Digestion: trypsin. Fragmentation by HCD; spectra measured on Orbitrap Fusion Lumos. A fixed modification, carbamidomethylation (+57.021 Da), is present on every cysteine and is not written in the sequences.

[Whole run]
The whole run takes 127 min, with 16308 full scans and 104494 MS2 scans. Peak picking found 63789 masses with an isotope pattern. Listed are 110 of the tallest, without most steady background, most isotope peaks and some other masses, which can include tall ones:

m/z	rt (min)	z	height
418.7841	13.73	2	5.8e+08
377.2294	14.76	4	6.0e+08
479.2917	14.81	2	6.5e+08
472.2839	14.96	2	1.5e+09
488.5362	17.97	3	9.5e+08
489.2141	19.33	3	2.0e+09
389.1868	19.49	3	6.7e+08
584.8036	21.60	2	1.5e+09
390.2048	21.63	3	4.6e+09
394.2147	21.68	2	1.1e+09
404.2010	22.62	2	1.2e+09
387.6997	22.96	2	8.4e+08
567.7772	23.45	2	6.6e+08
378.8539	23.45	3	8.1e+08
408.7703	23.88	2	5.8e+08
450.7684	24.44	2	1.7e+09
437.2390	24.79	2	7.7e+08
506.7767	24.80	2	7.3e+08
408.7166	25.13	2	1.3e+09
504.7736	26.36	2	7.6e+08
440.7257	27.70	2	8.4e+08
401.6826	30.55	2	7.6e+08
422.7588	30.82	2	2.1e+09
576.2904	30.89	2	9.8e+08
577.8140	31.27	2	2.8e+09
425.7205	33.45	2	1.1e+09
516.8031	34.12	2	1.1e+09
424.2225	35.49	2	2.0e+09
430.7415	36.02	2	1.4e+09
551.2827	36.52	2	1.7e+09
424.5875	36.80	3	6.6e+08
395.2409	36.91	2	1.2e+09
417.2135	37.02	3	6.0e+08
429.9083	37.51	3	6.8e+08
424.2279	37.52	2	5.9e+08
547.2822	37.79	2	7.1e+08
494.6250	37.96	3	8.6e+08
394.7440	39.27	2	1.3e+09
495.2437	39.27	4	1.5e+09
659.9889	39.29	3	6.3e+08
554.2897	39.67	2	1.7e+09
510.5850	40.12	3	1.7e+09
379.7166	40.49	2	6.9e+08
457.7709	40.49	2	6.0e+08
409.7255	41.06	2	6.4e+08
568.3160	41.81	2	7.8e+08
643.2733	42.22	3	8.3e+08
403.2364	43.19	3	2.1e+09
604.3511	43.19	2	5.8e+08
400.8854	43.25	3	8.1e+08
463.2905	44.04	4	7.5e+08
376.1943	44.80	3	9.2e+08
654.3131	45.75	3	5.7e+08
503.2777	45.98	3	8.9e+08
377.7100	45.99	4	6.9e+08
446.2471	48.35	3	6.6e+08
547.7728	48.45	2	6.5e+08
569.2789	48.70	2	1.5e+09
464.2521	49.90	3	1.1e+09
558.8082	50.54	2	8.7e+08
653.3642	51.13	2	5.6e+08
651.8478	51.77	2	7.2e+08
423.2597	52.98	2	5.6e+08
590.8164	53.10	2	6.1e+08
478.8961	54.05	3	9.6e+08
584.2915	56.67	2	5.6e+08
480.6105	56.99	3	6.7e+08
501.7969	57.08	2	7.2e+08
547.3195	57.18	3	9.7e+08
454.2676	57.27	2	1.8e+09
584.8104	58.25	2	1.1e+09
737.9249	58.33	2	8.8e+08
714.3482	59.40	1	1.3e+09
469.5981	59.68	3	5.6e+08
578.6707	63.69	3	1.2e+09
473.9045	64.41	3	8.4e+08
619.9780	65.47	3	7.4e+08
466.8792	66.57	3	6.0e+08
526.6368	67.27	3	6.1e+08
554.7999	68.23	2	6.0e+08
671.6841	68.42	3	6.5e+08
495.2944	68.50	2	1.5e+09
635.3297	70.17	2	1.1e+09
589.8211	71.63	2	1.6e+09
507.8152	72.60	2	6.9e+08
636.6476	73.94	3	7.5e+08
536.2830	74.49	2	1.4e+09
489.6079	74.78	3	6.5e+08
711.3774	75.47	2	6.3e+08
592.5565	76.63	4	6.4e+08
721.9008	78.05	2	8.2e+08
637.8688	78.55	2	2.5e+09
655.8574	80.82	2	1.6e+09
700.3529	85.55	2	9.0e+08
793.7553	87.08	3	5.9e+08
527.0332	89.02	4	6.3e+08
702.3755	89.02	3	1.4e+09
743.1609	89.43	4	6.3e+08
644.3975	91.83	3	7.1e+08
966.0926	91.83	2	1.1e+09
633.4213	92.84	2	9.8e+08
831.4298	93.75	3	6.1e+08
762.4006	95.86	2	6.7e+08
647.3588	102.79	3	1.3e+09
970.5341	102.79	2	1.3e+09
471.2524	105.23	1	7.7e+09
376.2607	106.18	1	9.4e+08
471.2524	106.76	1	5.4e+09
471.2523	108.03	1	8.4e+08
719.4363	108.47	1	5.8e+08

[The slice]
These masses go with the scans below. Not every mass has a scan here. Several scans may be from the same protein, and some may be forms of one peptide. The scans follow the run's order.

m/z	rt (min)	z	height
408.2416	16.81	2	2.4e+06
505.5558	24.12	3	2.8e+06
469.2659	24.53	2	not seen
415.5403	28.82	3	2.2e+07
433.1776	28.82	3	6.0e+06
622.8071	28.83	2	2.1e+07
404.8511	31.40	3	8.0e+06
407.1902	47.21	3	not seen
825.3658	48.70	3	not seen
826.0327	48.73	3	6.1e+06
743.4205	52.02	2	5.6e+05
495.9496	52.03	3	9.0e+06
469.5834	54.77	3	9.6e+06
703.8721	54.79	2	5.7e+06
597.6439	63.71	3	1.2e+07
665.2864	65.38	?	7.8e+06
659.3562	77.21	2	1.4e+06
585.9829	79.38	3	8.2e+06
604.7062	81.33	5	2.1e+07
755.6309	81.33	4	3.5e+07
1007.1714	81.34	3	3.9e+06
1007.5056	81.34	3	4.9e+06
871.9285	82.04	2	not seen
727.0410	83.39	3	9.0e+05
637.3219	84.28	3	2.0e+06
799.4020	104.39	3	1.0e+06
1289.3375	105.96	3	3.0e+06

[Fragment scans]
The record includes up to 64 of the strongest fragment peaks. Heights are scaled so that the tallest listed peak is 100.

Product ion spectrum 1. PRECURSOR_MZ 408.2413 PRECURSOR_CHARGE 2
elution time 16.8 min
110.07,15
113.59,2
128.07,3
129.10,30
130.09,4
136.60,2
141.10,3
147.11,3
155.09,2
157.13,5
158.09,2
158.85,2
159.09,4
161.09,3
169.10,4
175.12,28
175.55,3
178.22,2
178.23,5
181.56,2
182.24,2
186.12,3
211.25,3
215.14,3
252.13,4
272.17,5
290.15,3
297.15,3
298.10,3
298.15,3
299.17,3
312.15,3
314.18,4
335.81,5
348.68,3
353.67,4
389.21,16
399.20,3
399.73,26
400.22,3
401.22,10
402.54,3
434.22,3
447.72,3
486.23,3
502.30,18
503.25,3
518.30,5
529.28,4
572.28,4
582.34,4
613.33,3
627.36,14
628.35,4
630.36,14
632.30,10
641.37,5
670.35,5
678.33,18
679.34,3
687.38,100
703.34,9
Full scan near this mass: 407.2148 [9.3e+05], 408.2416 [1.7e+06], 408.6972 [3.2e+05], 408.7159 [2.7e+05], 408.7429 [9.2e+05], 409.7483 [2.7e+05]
Fragment assignments: 175.12 y1, 290.15 y2, 389.21 y3, 502.30 y4, 630.36 y5, 687.38 y6, 186.12 b2, 314.18 b3, 641.37 b6, 158.09 y1-NH3, 613.33 y5-NH3, 670.35 y6-NH3, 169.10 b2-NH3, 297.15 b3-NH3, 399.73 precursor-NH3²⁺, 299.17 int. GQI
Proposed peptides:
1. KGQIVDR (prob. 0.99)

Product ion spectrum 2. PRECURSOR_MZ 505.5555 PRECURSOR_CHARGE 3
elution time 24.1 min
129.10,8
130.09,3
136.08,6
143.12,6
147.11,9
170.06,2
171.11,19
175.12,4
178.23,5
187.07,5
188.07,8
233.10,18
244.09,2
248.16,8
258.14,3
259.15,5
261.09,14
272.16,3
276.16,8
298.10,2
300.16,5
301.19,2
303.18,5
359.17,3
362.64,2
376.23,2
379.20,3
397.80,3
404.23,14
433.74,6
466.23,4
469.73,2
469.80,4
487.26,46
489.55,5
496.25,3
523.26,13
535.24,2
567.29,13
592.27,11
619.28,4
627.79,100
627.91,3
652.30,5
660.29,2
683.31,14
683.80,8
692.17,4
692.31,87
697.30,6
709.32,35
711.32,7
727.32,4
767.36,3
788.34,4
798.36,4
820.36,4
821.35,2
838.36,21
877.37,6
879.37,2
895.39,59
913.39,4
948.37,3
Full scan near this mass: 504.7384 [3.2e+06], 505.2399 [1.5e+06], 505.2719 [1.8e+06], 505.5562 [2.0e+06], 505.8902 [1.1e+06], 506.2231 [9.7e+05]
Fragment assignments: 175.12 y1, 303.18 y3, 404.23 y4, 567.29 y5, 727.32 y6, 798.36 y7, 913.39 y8, 535.24 y9²⁺, 592.27 y10²⁺, 627.79 y11²⁺, 692.31 y12²⁺, 261.09 b2, 788.34 b7, 948.37 b8, 895.39 y8-H2O, 619.28 y11-NH3²⁺, 683.31 y12-H2O²⁺, 683.80 y12-NH3²⁺, 233.10 a2, 187.07 int. DA, 136.08 imm(Y)
Proposed peptides:
1. MEANRDACYTGAR (prob. 0.99)
Further peaks fit a co-eluting peptide: LGEGEGSMTK/2 at m/z 504.74, with 147.11 y1, 171.11 b2, 248.16 y2, 300.16 b3, 379.20 y3, 466.23 y4, 523.26 y5, 652.30 y6, 709.32 y7, 838.36 y8

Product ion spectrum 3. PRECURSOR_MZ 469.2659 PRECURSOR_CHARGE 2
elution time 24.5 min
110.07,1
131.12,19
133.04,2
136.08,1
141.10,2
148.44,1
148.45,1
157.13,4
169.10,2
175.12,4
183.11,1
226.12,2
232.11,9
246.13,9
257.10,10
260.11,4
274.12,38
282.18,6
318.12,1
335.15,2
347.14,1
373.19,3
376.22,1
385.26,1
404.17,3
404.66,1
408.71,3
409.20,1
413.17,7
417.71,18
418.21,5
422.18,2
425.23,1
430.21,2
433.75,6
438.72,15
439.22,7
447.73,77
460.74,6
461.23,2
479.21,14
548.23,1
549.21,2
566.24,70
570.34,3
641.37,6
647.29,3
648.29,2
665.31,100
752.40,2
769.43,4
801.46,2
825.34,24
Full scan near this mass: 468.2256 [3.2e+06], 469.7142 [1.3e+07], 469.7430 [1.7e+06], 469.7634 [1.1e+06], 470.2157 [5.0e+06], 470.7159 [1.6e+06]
Fragment assignments: 175.12 y1, 385.26 y3, 570.34 y5, 641.37 y6, 769.43 y7, 433.75 y8²⁺, 169.10 b2, 752.40 y7-NH3, 425.23 y8-NH3²⁺, 141.10 a2
Proposed peptides:
1. APQAGQPLR (prob. 0.90)
Further peaks fit a co-eluting peptide: LCVSGSCR/2 at m/z 469.71, with 274.12 b2, 335.15 y2, 373.19 b3, 422.18 y3, 479.21 y4, 566.24 y5, 665.31 y6, 825.34 y7

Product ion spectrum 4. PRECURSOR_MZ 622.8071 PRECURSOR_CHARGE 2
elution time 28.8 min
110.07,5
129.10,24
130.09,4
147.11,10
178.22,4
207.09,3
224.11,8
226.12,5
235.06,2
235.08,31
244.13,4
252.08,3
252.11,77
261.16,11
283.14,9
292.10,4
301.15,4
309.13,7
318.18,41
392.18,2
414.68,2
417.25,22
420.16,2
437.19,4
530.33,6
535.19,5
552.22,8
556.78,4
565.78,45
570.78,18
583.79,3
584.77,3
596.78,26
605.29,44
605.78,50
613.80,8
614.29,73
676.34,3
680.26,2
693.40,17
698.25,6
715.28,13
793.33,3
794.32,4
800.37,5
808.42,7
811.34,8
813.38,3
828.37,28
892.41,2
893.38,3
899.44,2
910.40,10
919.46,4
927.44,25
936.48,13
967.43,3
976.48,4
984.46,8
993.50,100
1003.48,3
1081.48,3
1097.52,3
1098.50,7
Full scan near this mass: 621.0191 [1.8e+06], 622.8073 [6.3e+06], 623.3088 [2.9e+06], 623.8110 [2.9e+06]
Fragment assignments: 147.11 y1, 261.16 y2, 318.18 y3, 417.25 y4, 530.33 y5, 693.40 y6, 808.42 y7, 936.48 y8, 993.50 y9, 565.78 y10²⁺, 252.11 b2, 309.13 b3, 437.19 b4, 552.22 b5, 715.28 b6, 828.37 b7, 414.68 b7²⁺, 927.44 b8, 984.46 b9, 1098.50 b10, 129.10 y1-H2O, 130.09 y1-NH3, 244.13 y2-NH3, 301.15 y3-NH3, 919.46 y8-NH3, 976.48 y9-NH3, 556.78 y10-H2O²⁺, 235.08 b2-NH3, 292.10 b3-NH3, 420.16 b4-NH3, 535.19 b5-NH3, 698.25 b6-NH3, 811.34 b7-NH3, 910.40 b8-NH3, 967.43 b9-NH3, 1081.48 b10-NH3, 224.11 a2, 899.44 a8, 613.80 precursor-H2O²⁺, 614.29 precursor-NH3²⁺, 392.18 int. DYL, 110.07 imm(H)
Proposed peptides:
1. NHGQDYLVGNK (prob. 0.99)

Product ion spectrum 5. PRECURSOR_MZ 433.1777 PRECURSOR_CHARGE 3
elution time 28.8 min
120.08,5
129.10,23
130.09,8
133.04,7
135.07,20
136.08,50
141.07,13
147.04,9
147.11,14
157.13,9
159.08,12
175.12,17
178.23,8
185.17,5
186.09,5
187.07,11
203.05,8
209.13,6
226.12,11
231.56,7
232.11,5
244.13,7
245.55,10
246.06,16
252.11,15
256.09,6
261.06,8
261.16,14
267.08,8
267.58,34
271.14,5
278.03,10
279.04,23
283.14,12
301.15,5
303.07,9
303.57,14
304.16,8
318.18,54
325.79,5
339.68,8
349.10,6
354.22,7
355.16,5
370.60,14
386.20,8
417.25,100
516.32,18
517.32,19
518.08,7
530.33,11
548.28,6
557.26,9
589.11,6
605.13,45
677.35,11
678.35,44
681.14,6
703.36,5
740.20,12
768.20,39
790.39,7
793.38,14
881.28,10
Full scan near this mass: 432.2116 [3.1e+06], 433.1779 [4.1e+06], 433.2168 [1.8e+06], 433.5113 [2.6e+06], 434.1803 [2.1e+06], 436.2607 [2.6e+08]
Compared with scan 4, the neutral mass is about 52.91 Da heavier. The peaks in common include that scan's b2, y1, y2, y3, y4 and y5. Shifted by that mass: that scan's b5 to 605.13, b6 to 768.20, b7 to 881.28.
Fragment assignments: 147.11 y1, 261.16 y2, 318.18 y3, 417.25 y4, 209.13 y4²⁺, 530.33 y5, 252.11 b2, 605.13 b5, 303.07 b5²⁺, 768.20 b6, 881.28 b7, 129.10 y1-H2O, 130.09 y1-NH3, 244.13 y2-NH3, 301.15 y3-NH3, 740.20 a6, 186.09 int. GQ, 271.14 int. VGN, 136.08 imm(Y)
Proposed peptides:
1. NHGQDYLVGNK and an iron(III) ion in place of three protons (+52.911 Da), position not fixed by the fragments (prob. 0.90)

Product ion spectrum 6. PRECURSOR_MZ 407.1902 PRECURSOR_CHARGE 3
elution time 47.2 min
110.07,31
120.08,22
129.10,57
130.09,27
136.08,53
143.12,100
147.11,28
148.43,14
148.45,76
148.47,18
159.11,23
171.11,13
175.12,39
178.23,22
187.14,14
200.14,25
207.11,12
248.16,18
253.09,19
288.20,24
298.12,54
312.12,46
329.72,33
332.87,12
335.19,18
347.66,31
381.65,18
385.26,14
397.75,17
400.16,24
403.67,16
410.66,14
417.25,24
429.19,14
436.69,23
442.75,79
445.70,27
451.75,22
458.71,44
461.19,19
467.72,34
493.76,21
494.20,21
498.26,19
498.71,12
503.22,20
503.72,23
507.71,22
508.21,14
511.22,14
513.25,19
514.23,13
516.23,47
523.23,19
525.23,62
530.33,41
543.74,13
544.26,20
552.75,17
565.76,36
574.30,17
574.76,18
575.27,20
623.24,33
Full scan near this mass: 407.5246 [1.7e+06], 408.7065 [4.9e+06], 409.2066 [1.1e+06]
Fragment assignments: 147.11 y1, 248.16 y2, 335.19 y3, 498.26 y4, 467.72 y8²⁺, 525.23 y9²⁺, 574.76 y10²⁺, 171.11 b2, 623.24 b6, 129.10 y1-H2O, 130.09 y1-NH3, 458.71 y8-H2O²⁺, 516.23 y9-H2O²⁺, 565.76 y10-H2O²⁺, 143.12 a2, 136.08 imm(Y), 575.27 y10²⁺ iso1
Proposed peptides:
1. AVDGIEVYSTK, carrying a calcium ion in place of two protons (+37.947 Da) at an undetermined site (prob. 0.90)

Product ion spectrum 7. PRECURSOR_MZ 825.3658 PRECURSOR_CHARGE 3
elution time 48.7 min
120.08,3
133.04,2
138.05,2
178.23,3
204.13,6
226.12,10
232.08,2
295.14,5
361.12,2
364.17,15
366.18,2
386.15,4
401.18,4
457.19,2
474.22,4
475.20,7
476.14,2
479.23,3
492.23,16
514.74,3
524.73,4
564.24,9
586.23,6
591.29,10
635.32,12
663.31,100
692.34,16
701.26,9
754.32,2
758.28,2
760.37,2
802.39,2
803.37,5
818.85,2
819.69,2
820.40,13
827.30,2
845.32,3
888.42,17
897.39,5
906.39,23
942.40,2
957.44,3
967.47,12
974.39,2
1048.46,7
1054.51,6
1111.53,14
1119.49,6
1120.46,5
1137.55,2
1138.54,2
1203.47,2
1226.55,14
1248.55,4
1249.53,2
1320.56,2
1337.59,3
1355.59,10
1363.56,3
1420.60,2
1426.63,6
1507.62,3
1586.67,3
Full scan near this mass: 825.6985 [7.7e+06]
Fragment assignments: 204.13 y2, 364.17 y3, 492.23 y4, 591.29 y5, 692.34 y6, 820.40 y7, 967.47 y8, 1054.51 y9, 1111.53 y10, 1226.55 y11, 1355.59 y12, 1426.63 y13, 1586.67 y14, 906.39 y16²⁺, 401.18 b3, 564.24 b4, 663.31 b5, 760.37 b6, 888.42 b7, 1048.46 b8, 524.73 b8²⁺, 1119.49 b9, 1363.56 b11, 1420.60 b12, 1507.62 b13, 754.32 b13²⁺, 942.40 b16²⁺, 474.22 y4-H2O, 475.20 y4-NH3, 802.39 y7-H2O, 803.37 y7-NH3, 1337.59 y12-H2O, 897.39 y16-H2O²⁺, 818.85 b14-H2O²⁺, 635.32 a5, 819.69 precursor-NH3³⁺, 226.12 int. PQ, 232.08 int. CA, 361.12 int. CAE, 386.15 int. PQC, 457.19 int. PQCA, 586.23 int. PQCAE, 701.26 int. PQCAED, 120.08 imm(F), 133.04 imm(C(cam))
Proposed peptides:
1. REDYVPQCAEDGSFQTVQCGK (prob. 0.99)

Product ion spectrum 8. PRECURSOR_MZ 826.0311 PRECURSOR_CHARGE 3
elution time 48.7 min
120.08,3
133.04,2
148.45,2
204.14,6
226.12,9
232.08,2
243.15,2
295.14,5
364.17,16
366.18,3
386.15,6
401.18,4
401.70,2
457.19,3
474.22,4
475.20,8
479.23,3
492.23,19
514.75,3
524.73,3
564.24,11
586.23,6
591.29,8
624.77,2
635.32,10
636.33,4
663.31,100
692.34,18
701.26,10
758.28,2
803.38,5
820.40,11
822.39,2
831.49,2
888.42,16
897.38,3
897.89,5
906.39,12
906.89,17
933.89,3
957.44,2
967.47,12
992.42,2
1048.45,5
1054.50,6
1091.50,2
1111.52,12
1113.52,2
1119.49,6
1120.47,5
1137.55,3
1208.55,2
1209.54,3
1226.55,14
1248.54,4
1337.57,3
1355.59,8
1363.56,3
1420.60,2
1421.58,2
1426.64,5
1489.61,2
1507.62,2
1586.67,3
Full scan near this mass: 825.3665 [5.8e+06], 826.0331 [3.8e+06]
Fragment assignments: 204.14 y2, 364.17 y3, 492.23 y4, 591.29 y5, 692.34 y6, 820.40 y7, 967.47 y8, 1054.50 y9, 1111.52 y10, 1226.55 y11, 1355.59 y12, 1426.64 y13, 1586.67 y14, 906.39 y16²⁺, 401.18 b3, 564.24 b4, 663.31 b5, 888.42 b7, 1048.45 b8, 524.73 b8²⁺, 1119.49 b9, 1248.54 b10, 624.77 b10²⁺, 1363.56 b11, 1420.60 b12, 1507.62 b13, 474.22 y4-H2O, 475.20 y4-NH3, 803.38 y7-NH3, 401.70 y7-H2O²⁺, 1208.55 y11-H2O, 1337.57 y12-H2O, 897.38 y16-H2O²⁺, 897.89 y16-NH3²⁺, 1489.61 b13-H2O, 933.89 b16-NH3²⁺, 635.32 a5, 1091.50 a9, 226.12 int. PQ, 232.08 int. CA, 386.15 int. PQC, 457.19 int. PQCA, 586.23 int. PQCAE, 701.26 int. PQCAED, 120.08 imm(F), 133.04 imm(C(cam)), 906.89 y16²⁺ iso1
Proposed peptides:
1. REDYVPQCAEDGSFQTVQCGK isolated at M+2 (prob. 0.99)

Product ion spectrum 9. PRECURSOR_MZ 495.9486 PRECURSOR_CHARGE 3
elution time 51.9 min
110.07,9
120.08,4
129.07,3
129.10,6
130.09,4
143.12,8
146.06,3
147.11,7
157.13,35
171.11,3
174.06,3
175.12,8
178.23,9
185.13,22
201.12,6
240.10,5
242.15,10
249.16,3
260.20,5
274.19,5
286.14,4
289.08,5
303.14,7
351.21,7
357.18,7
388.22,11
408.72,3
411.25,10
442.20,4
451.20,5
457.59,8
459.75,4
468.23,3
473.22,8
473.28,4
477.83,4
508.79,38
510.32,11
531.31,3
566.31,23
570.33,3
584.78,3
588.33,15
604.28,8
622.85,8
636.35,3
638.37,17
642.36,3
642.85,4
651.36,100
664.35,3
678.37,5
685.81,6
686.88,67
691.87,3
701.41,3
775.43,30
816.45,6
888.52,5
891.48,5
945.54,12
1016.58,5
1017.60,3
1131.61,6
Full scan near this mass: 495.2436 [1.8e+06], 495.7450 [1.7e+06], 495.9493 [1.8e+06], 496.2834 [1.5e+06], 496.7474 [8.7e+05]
Fragment assignments: 175.12 y1, 274.19 y2, 411.25 y3, 510.32 y4, 638.37 y5, 775.43 y6, 388.22 y6²⁺, 888.52 y7, 945.54 y8, 1016.58 y9, 508.79 y9²⁺, 1131.61 y10, 566.31 y10²⁺, 622.85 y11²⁺, 651.36 y12²⁺, 686.88 y13²⁺, 185.13 b2, 242.15 b3, 642.85 y12-NH3²⁺, 678.37 y13-NH3²⁺, 157.13 a2, 129.07 int. AG, 143.12 int. GL-CO, 171.11 int. GL, 286.14 int. GLD, 357.18 int. AGLD, 110.07 imm(H)
Proposed peptides:
1. LAGLDAGLHQVHVR (prob. 0.99)

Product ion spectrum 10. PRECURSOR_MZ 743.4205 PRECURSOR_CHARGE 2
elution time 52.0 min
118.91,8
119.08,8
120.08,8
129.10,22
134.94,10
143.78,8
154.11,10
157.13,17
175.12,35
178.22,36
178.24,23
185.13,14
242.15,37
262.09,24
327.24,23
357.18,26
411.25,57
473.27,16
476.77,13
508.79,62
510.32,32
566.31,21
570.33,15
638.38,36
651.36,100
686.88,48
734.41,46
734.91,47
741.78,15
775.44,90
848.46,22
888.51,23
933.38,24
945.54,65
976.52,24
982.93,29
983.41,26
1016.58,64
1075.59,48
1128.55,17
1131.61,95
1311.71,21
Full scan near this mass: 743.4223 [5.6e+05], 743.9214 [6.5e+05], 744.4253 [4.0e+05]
Same neutral mass as scan 9, at another charge and at about the same time. Shared peaks include scan 9's y7, y8, y9, y9²⁺, y10, y10²⁺, y12²⁺ and y13²⁺.
Fragment assignments: 175.12 y1, 411.25 y3, 510.32 y4, 638.38 y5, 775.44 y6, 888.51 y7, 945.54 y8, 473.27 y8²⁺, 1016.58 y9, 508.79 y9²⁺, 1131.61 y10, 566.31 y10²⁺, 651.36 y12²⁺, 686.88 y13²⁺, 185.13 b2, 242.15 b3, 848.46 b9, 976.52 b10, 1075.59 b11, 1311.71 b13, 157.13 a2, 734.41 precursor-H2O²⁺, 734.91 precursor-NH3²⁺, 357.18 int. AGLD
Proposed peptides:
1. LAGLDAGLHQVHVR (prob. 0.99)

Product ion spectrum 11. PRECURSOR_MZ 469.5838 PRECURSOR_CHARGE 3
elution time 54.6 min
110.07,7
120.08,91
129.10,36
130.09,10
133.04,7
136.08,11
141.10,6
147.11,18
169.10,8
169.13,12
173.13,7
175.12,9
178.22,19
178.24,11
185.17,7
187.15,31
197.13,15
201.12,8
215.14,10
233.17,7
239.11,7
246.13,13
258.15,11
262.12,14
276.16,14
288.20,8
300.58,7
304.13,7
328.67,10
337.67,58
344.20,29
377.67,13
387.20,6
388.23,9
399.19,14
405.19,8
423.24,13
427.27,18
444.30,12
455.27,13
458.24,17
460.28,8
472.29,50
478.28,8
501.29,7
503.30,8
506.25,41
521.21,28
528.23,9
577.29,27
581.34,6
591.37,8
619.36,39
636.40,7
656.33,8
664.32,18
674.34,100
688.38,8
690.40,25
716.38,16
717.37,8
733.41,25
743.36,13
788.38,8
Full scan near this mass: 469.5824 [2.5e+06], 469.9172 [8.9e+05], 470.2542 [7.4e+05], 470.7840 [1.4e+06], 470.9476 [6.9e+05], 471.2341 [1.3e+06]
Fragment assignments: 147.11 y1, 276.16 y2, 405.19 y3, 506.25 y4, 577.29 y5, 674.34 y6, 337.67 y6²⁺, 788.38 y7, 472.29 b4, 619.36 b5, 733.41 b6, 129.10 y1-H2O, 130.09 y1-NH3, 258.15 y2-H2O, 656.33 y6-H2O, 328.67 y6-H2O²⁺, 455.27 b4-NH3, 716.38 b6-NH3, 444.30 a4, 591.37 a5, 141.10 int. PA-CO, 169.10 int. PA, 169.13 int. PV-CO, 197.13 int. PV, 262.12 int. FN, 344.20 int. FPV, 458.24 int. PVFN, 528.23 int. PATEE, 120.08 imm(F)
Proposed peptides:
1. KFPVFNPATEEK (prob. 0.99)

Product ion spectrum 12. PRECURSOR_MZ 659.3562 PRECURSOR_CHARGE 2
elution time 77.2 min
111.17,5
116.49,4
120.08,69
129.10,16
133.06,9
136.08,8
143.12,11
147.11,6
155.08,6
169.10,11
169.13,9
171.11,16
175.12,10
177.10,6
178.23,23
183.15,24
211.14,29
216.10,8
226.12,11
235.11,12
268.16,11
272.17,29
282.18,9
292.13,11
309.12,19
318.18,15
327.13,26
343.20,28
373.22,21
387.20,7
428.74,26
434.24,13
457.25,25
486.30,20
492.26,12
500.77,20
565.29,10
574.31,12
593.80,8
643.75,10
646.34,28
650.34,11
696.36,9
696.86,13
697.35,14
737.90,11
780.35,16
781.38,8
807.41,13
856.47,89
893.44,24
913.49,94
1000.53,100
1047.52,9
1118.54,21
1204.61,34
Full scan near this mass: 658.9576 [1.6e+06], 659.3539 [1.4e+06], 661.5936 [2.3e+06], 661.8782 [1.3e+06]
Fragment assignments: 175.12 y1, 272.17 y2, 373.22 y3, 486.30 y4, 646.34 y5, 856.47 y7, 428.74 y7²⁺, 913.49 y8, 457.25 y8²⁺, 1000.53 y9, 500.77 y9²⁺, 574.31 y10²⁺, 1204.61 y11, 171.11 b2, 318.18 b3, 593.80 y11-H2O²⁺, 387.20 b4-H2O, 143.12 a2, 155.08 int. GP, 183.15 int. PL-CO, 211.14 int. PL, 235.11 int. FS, 268.16 int. GPL, 292.13 int. GFS, 120.08 imm(F)
Proposed peptides:
1. LGFSGPLCLTPR (prob. 0.99)

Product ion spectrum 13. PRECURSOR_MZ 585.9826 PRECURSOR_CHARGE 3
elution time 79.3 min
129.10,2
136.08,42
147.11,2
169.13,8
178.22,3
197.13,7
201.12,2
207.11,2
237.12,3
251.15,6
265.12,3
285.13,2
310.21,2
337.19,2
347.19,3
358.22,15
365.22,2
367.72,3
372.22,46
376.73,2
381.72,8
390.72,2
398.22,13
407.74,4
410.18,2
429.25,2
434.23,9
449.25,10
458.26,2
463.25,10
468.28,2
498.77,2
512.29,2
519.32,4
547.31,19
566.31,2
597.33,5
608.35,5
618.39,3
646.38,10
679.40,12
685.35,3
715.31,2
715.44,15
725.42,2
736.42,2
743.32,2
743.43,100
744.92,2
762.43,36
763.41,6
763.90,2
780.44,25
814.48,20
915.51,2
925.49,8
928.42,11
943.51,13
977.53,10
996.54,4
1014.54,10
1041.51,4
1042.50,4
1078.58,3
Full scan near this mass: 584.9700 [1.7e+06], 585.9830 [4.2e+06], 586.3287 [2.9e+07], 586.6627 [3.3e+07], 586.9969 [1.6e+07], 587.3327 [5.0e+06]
Fragment assignments: 147.11 y1, 519.32 y5, 618.39 y6, 715.44 y7, 358.22 y7²⁺, 715.31 b6, 928.42 b9, 1041.51 b10, 129.10 y1-H2O, 201.12 y2-NH3, 251.15 y5-H2O²⁺
Proposed peptides:
1. DSFDHLVGGIPVTLSAK (prob. 0.90)
Further peaks fit a co-eluting peptide: IHFPLATYAPVISAEK/3 at m/z 586.33, with 347.19 y3, 398.22 b3, 434.23 y4, 547.31 y5, 608.35 b5, 646.38 y6, 679.40 b6, 743.43 y7, 780.44 b7, 943.51 b8, 977.53 y9, 1014.54 b9, 1078.58 y10

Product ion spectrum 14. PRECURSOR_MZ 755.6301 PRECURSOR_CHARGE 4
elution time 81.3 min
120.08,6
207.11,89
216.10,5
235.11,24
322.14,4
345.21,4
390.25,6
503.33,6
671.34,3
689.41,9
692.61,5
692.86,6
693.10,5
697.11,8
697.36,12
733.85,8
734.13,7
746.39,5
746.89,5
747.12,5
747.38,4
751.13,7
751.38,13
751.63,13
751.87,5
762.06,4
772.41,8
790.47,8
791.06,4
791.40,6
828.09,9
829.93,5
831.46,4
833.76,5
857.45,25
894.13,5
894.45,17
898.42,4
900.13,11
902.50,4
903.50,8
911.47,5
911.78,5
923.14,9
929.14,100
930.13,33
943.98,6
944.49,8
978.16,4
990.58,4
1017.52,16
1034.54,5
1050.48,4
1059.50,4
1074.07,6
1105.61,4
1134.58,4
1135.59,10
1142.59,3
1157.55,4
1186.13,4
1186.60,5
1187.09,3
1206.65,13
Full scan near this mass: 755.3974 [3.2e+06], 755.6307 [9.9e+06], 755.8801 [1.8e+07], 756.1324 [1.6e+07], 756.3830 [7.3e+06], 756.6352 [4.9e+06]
Fragment assignments: 390.25 y3, 503.33 y4, 689.41 y5, 345.21 y5²⁺, 790.47 y6, 990.58 y8, 1105.61 y9, 1206.65 y10, 772.41 y13²⁺, 829.93 y14²⁺, 894.45 y15²⁺, 943.98 y16²⁺, 1017.52 y17²⁺, 1074.07 y18²⁺, 1142.59 y19²⁺, 762.06 y19³⁺, 1186.13 y20²⁺, 833.76 y21³⁺, 857.45 y22³⁺, 900.13 y23³⁺, 929.14 y24³⁺, 697.11 y24⁴⁺, 978.16 y25³⁺, 235.11 b2, 322.14 b3, 898.42 b16-H2O²⁺, 1050.48 b19-NH3²⁺, 1157.55 b21-NH3²⁺, 207.11 a2, 751.13 precursor-H2O⁴⁺, 751.38 precursor-NH3⁴⁺, 216.10 int. SQ, 120.08 imm(F), 697.36 y24⁴⁺ iso1, 751.63 precursor-NH3⁴⁺ iso1, 944.49 y16²⁺ iso1
Proposed peptides:
1. SFSQAQSHIFVEDSHITDSLTWLSRK (prob. 0.99)

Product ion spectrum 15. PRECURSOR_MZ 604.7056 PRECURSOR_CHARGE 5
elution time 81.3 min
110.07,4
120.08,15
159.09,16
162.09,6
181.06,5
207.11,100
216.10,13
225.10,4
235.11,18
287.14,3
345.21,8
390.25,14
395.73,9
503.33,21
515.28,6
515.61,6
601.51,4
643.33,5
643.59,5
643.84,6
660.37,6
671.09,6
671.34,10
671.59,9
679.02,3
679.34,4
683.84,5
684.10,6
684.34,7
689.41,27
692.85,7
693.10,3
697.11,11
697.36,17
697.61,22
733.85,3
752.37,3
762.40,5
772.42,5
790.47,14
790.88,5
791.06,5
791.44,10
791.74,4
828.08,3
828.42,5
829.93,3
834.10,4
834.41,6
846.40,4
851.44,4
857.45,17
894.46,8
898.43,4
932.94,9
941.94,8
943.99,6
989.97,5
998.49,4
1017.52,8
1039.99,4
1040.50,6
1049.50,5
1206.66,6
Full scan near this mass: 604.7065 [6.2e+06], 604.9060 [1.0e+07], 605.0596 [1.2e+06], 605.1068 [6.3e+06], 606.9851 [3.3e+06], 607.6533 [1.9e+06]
The same neutral mass as scan 14, at another charge and at about the same time. Recurring here: that scan's y5²⁺, y10, y13²⁺, y14²⁺, y15²⁺, y16²⁺, y17²⁺ and y22³⁺.
Fragment assignments: 390.25 y3, 503.33 y4, 689.41 y5, 345.21 y5²⁺, 395.73 y6²⁺, 1206.66 y10, 660.37 y11²⁺, 772.42 y13²⁺, 515.28 y13³⁺, 829.93 y14²⁺, 894.46 y15²⁺, 943.99 y16²⁺, 1017.52 y17²⁺, 857.45 y22³⁺, 235.11 b2, 898.43 b16-H2O²⁺, 207.11 a2, 216.10 int. SQ, 225.10 int. SH, 287.14 int. SQA, 110.07 imm(H), 120.08 imm(F), 159.09 imm(W), 515.61 y13³⁺ iso1
Proposed peptides:
1. SFSQAQSHIFVEDSHITDSLTWLSRK (prob. 0.99)

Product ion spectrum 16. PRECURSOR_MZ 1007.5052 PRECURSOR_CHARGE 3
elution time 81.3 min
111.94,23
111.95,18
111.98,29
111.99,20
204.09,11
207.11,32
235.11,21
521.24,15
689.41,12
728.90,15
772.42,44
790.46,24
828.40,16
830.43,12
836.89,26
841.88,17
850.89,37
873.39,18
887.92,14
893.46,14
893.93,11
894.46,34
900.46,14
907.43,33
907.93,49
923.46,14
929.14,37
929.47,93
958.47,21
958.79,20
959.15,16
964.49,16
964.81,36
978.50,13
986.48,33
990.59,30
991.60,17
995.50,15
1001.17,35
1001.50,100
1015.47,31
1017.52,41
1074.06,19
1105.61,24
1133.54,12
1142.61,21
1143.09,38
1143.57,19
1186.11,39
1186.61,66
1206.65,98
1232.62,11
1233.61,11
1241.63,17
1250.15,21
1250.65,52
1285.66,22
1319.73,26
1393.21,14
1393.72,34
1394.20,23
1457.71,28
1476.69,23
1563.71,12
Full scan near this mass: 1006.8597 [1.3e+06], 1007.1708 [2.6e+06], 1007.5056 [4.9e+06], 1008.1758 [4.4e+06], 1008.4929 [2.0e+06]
Fragment assignments: 689.41 y5, 790.46 y6, 990.59 y8, 1105.61 y9, 1206.65 y10, 1319.73 y11, 728.90 y12²⁺, 772.42 y13²⁺, 894.46 y15²⁺, 1017.52 y17²⁺, 1074.06 y18²⁺, 1142.61 y19²⁺, 1186.11 y20²⁺, 1250.15 y21²⁺, 1285.66 y22²⁺, 1393.21 y24²⁺, 929.14 y24³⁺, 235.11 b2, 521.24 b5, 873.39 b8, 986.48 b9, 1133.54 b10, 1232.62 b11, 1476.69 b13, 1563.71 b14, 850.89 b15²⁺, 907.43 b16²⁺, 1015.47 b18²⁺, 1241.63 y21-NH3²⁺, 841.88 b15-H2O²⁺, 207.11 a2, 958.47 a9, 1001.17 precursor-H2O³⁺, 1001.50 precursor-NH3³⁺, 907.93 b16²⁺ iso1, 929.47 y24³⁺ iso1, 1186.61 y20²⁺ iso1, 1233.61 b11 iso1, 1250.65 y21²⁺ iso1, 1393.72 y24²⁺ iso1
Proposed peptides:
1. SFSQAQSHIFVEDSHITDSLTWLSRK isolated at M+1 (prob. 0.99)

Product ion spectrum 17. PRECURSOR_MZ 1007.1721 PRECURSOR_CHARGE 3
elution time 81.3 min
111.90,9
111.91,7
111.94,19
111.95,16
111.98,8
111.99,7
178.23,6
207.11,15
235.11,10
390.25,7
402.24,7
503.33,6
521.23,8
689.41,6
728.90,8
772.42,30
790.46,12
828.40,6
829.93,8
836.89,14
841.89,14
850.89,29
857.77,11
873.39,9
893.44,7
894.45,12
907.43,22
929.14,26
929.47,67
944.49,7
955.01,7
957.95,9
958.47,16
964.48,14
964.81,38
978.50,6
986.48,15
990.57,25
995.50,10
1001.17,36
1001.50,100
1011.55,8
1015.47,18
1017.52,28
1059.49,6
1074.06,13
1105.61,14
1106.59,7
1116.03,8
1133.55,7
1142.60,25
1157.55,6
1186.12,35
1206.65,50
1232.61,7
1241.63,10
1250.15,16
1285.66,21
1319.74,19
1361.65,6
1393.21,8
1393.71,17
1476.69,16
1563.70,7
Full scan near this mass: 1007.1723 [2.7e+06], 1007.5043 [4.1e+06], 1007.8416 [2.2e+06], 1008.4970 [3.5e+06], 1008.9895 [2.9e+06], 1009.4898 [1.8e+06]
The same neutral mass as scan 15, at another charge and at about the same time. Recurring here: that scan's y3, y4, y5, y10, y13²⁺, y14²⁺, y15²⁺ and y17²⁺.
Fragment assignments: 390.25 y3, 503.33 y4, 689.41 y5, 790.46 y6, 990.57 y8, 1105.61 y9, 1206.65 y10, 1319.74 y11, 728.90 y12²⁺, 772.42 y13²⁺, 829.93 y14²⁺, 894.45 y15²⁺, 1017.52 y17²⁺, 1074.06 y18²⁺, 1142.60 y19²⁺, 1186.12 y20²⁺, 1250.15 y21²⁺, 1285.66 y22²⁺, 1393.21 y24²⁺, 929.14 y24³⁺, 235.11 b2, 521.23 b5, 873.39 b8, 986.48 b9, 1133.55 b10, 1232.61 b11, 1361.65 b12, 1476.69 b13, 1563.70 b14, 850.89 b15²⁺, 907.43 b16²⁺, 957.95 b17²⁺, 1015.47 b18²⁺, 1241.63 y21-NH3²⁺, 841.89 b15-H2O²⁺, 1157.55 b21-NH3²⁺, 207.11 a2, 1001.17 precursor-H2O³⁺, 1001.50 precursor-NH3³⁺, 929.47 y24³⁺ iso1, 1393.71 y24²⁺ iso1
Proposed peptides:
1. SFSQAQSHIFVEDSHITDSLTWLSRK (prob. 0.99)

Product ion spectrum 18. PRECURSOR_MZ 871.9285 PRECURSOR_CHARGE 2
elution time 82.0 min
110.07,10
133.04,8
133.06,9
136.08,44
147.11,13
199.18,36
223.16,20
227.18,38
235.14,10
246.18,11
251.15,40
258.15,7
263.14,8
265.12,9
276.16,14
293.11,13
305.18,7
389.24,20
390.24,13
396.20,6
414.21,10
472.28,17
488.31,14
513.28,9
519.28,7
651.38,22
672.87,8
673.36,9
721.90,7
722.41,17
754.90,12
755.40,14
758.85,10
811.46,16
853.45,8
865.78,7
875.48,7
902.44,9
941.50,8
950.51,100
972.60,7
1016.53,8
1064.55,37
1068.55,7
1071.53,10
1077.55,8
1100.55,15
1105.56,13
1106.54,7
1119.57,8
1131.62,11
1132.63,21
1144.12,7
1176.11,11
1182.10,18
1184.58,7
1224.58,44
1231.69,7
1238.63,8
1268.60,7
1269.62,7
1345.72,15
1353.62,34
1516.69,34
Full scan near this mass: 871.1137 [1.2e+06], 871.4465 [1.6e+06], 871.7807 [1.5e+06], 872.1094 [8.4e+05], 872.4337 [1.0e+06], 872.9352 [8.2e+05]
Fragment assignments: 147.11 y1, 276.16 y2, 389.24 y3, 488.31 y4, 651.38 y5, 722.41 y6, 853.45 y7, 950.51 y8, 1064.55 y9, 1224.58 y10, 1353.62 y11, 1516.69 y12, 758.85 y12²⁺, 227.18 b2, 390.24 b3, 519.28 b4, 258.15 y2-H2O, 199.18 a2, 235.14 int. YV-CO, 263.14 int. YV, 265.12 int. YE-CO, 293.11 int. YE, 133.04 imm(C(cam)), 136.08 imm(Y)
Proposed peptides:
1. LLYECNPMAYVIEK (prob. 0.99)

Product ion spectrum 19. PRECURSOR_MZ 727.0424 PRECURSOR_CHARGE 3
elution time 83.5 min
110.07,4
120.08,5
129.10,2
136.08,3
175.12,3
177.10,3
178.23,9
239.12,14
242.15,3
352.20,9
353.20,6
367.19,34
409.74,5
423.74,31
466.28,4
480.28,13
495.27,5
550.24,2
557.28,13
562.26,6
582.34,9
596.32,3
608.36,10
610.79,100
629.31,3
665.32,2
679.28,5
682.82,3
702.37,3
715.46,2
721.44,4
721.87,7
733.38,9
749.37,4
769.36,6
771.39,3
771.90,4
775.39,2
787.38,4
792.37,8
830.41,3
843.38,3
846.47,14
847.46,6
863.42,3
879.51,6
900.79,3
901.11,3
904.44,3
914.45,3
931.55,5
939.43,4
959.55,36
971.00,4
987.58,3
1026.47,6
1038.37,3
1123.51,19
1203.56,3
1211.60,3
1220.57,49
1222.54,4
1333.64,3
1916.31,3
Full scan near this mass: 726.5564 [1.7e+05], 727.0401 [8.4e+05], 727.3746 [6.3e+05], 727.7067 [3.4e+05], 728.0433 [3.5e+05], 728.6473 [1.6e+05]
Fragment assignments: 679.28 y5, 939.43 y7, 1026.47 y8, 1123.51 y9, 562.26 y9²⁺, 1220.57 y10, 610.79 y10²⁺, 1333.64 y11, 914.45 y15²⁺, 971.00 y16²⁺, 239.12 b2, 352.20 b3, 596.32 b5, 733.38 b6, 367.19 b6²⁺, 846.47 b7, 423.74 b7²⁺, 959.55 b8, 480.28 b8²⁺, 129.10 y1-H2O, 931.55 a8, 495.27 int. HLPF, 608.36 int. PFHLL, 110.07 imm(H), 120.08 imm(F)
Proposed peptides:
1. THLPFHLLPPSFLEENCK (prob. 0.99)

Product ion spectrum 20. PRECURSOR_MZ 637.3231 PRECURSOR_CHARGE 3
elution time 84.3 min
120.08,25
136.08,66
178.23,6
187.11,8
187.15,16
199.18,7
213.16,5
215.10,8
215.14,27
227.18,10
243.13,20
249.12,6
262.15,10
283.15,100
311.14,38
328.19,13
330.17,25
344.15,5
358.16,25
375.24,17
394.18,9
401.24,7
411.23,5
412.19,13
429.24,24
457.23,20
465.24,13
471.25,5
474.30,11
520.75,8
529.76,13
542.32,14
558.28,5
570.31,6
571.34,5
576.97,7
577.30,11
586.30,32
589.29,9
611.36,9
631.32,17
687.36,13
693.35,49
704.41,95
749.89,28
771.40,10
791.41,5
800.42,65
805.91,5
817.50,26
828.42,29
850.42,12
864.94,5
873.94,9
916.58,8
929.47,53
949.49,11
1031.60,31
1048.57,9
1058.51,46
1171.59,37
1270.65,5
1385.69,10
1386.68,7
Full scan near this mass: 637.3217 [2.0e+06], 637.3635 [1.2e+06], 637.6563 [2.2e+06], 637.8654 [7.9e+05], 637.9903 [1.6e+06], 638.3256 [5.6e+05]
Fragment assignments: 262.15 y2, 375.24 y3, 474.30 y4, 611.36 y5, 771.40 y6, 828.42 y7, 929.47 y8, 465.24 y8²⁺, 1058.51 y9, 529.76 y9²⁺, 1171.59 y10, 586.30 y10²⁺, 1270.65 y11, 1385.69 y12, 693.35 y12²⁺, 749.89 y13²⁺, 800.42 y14²⁺, 873.94 y15²⁺, 311.14 b2, 412.19 b3, 520.75 y9-H2O²⁺, 577.30 y10-H2O²⁺, 791.41 y14-H2O²⁺, 864.94 y15-H2O²⁺, 394.18 b3-H2O, 283.15 a2, 631.32 precursor-H2O³⁺, 187.11 int. DV-CO, 187.15 int. TL-CO, 213.16 int. VL, 215.10 int. DV, 215.14 int. TL, 243.13 int. LE, 249.12 int. FT, 328.19 int. LDV, 330.17 int. TLD, 429.24 int. TLDV, 457.23 int. DVLE, 120.08 imm(F), 136.08 imm(Y)
Proposed peptides:
1. YFTLDVLETGCHVLSR (prob. 0.99)

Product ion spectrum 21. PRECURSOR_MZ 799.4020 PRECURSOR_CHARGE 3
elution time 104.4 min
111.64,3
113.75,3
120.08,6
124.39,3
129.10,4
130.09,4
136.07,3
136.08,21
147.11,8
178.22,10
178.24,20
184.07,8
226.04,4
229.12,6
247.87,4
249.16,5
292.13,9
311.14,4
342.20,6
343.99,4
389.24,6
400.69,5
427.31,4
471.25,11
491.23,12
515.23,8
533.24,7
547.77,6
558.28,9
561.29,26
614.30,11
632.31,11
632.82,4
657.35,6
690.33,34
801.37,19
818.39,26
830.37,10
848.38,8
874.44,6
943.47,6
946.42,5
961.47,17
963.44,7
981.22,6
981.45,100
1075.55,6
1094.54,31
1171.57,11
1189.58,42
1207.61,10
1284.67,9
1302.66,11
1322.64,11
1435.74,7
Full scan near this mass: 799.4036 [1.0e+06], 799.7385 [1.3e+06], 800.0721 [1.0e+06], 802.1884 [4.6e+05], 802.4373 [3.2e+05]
Fragment assignments: 147.11 y1, 389.24 y3, 561.29 y5, 690.33 y6, 818.39 y7, 981.45 y8, 491.23 y8²⁺, 1094.54 y9, 547.77 y9²⁺, 1207.61 y10, 1322.64 y11, 1435.74 y12, 533.24 b5, 632.31 b6, 848.38 b8, 961.47 b9, 1189.58 b11, 1302.66 b12, 129.10 y1-H2O, 130.09 y1-NH3, 801.37 y7-NH3, 400.69 y7-H2O²⁺, 963.44 y8-H2O, 874.44 y15-NH3²⁺, 515.23 b5-H2O, 614.30 b6-H2O, 830.37 b8-H2O, 1171.57 b11-H2O, 229.12 int. LD, 292.13 int. YQ, 342.20 int. ILD, 471.25 int. EILD, 136.08 imm(Y)
Proposed peptides:
1. SGTTWVSEILDLIYQEGDLEK (prob. 0.99)

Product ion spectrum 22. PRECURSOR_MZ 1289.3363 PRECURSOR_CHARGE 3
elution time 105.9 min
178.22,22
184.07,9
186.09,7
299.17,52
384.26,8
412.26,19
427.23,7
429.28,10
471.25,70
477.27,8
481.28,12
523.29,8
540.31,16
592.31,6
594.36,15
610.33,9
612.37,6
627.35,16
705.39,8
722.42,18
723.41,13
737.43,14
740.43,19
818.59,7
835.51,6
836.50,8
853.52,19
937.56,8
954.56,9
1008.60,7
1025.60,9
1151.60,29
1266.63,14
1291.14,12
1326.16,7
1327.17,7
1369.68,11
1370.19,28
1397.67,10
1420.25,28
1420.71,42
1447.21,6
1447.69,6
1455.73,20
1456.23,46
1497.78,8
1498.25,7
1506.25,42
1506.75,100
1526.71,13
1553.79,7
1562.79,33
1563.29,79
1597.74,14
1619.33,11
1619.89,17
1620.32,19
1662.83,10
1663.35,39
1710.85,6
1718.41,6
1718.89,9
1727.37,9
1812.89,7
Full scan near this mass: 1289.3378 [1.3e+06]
Fragment assignments: 477.27 y4, 737.43 y6, 1151.60 y10, 1266.63 y11, 1397.67 y12, 1526.71 y13, 1597.74 y14, 1710.85 y15, 1291.14 y23²⁺, 1370.19 y25²⁺, 1420.71 y26²⁺, 1456.23 y27²⁺, 1506.75 y28²⁺, 1563.29 y29²⁺, 1663.35 y31²⁺, 1727.37 y32²⁺, 299.17 b3, 412.26 b4, 540.31 b5, 627.35 b6, 740.43 b7, 853.52 b8, 954.56 b9, 1025.60 b10, 1447.21 y27-H2O²⁺, 1447.69 y27-NH3²⁺, 1498.25 y28-NH3²⁺, 523.29 b5-NH3, 610.33 b6-NH3, 722.42 b7-H2O, 723.41 b7-NH3, 835.51 b8-H2O, 384.26 a4, 186.09 int. GQ, 427.23 int. GQLQ
Proposed peptides:
1. LGQLQSIITATSAN[+0.9840]AELVLETLAEMDGLEDFLSKDK isolated at M+1 (prob. 0.65)
2. LGQLQSIITATSANAELVLETLAEMDGLEDFLSKDK isolated at M+2 (prob. 0.25)
The extra dalton could be deamidation or an isotope peak.

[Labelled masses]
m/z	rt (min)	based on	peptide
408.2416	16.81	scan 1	KGQIVDR
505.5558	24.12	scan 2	MEANRDACYTGAR
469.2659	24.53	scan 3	APQAGQPLR
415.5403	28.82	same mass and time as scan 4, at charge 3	NHGQDYLVGNK
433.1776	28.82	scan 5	NHGQDYLVGNK plus an iron(III) ion in place of three protons (+52.911 Da), site not determined
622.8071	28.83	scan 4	NHGQDYLVGNK
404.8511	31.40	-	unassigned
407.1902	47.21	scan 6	AVDGIEVYSTK, carrying a calcium ion in place of two protons (+37.947 Da) at an undetermined site
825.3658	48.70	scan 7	REDYVPQCAEDGSFQTVQCGK
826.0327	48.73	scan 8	REDYVPQCAEDGSFQTVQCGK isolated at M+2
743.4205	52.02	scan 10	LAGLDAGLHQVHVR
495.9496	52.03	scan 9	LAGLDAGLHQVHVR
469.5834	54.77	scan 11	KFPVFNPATEEK
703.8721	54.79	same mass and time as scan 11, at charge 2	KFPVFNPATEEK
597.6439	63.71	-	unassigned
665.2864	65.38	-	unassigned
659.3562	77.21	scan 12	LGFSGPLCLTPR
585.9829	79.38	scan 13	DSFDHLVGGIPVTLSAK
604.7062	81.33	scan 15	SFSQAQSHIFVEDSHITDSLTWLSRK
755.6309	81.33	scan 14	SFSQAQSHIFVEDSHITDSLTWLSRK
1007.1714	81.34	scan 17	SFSQAQSHIFVEDSHITDSLTWLSRK
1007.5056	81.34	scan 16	SFSQAQSHIFVEDSHITDSLTWLSRK isolated at M+1
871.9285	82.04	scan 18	LLYECNPMAYVIEK
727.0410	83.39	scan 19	THLPFHLLPPSFLEENCK
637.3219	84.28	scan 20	YFTLDVLETGCHVLSR
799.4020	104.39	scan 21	SGTTWVSEILDLIYQEGDLEK
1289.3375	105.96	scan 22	LGQLQSIITATSAN[+0.9840]AELVLETLAEMDGLEDFLSKDK isolated at M+1 (uncertain)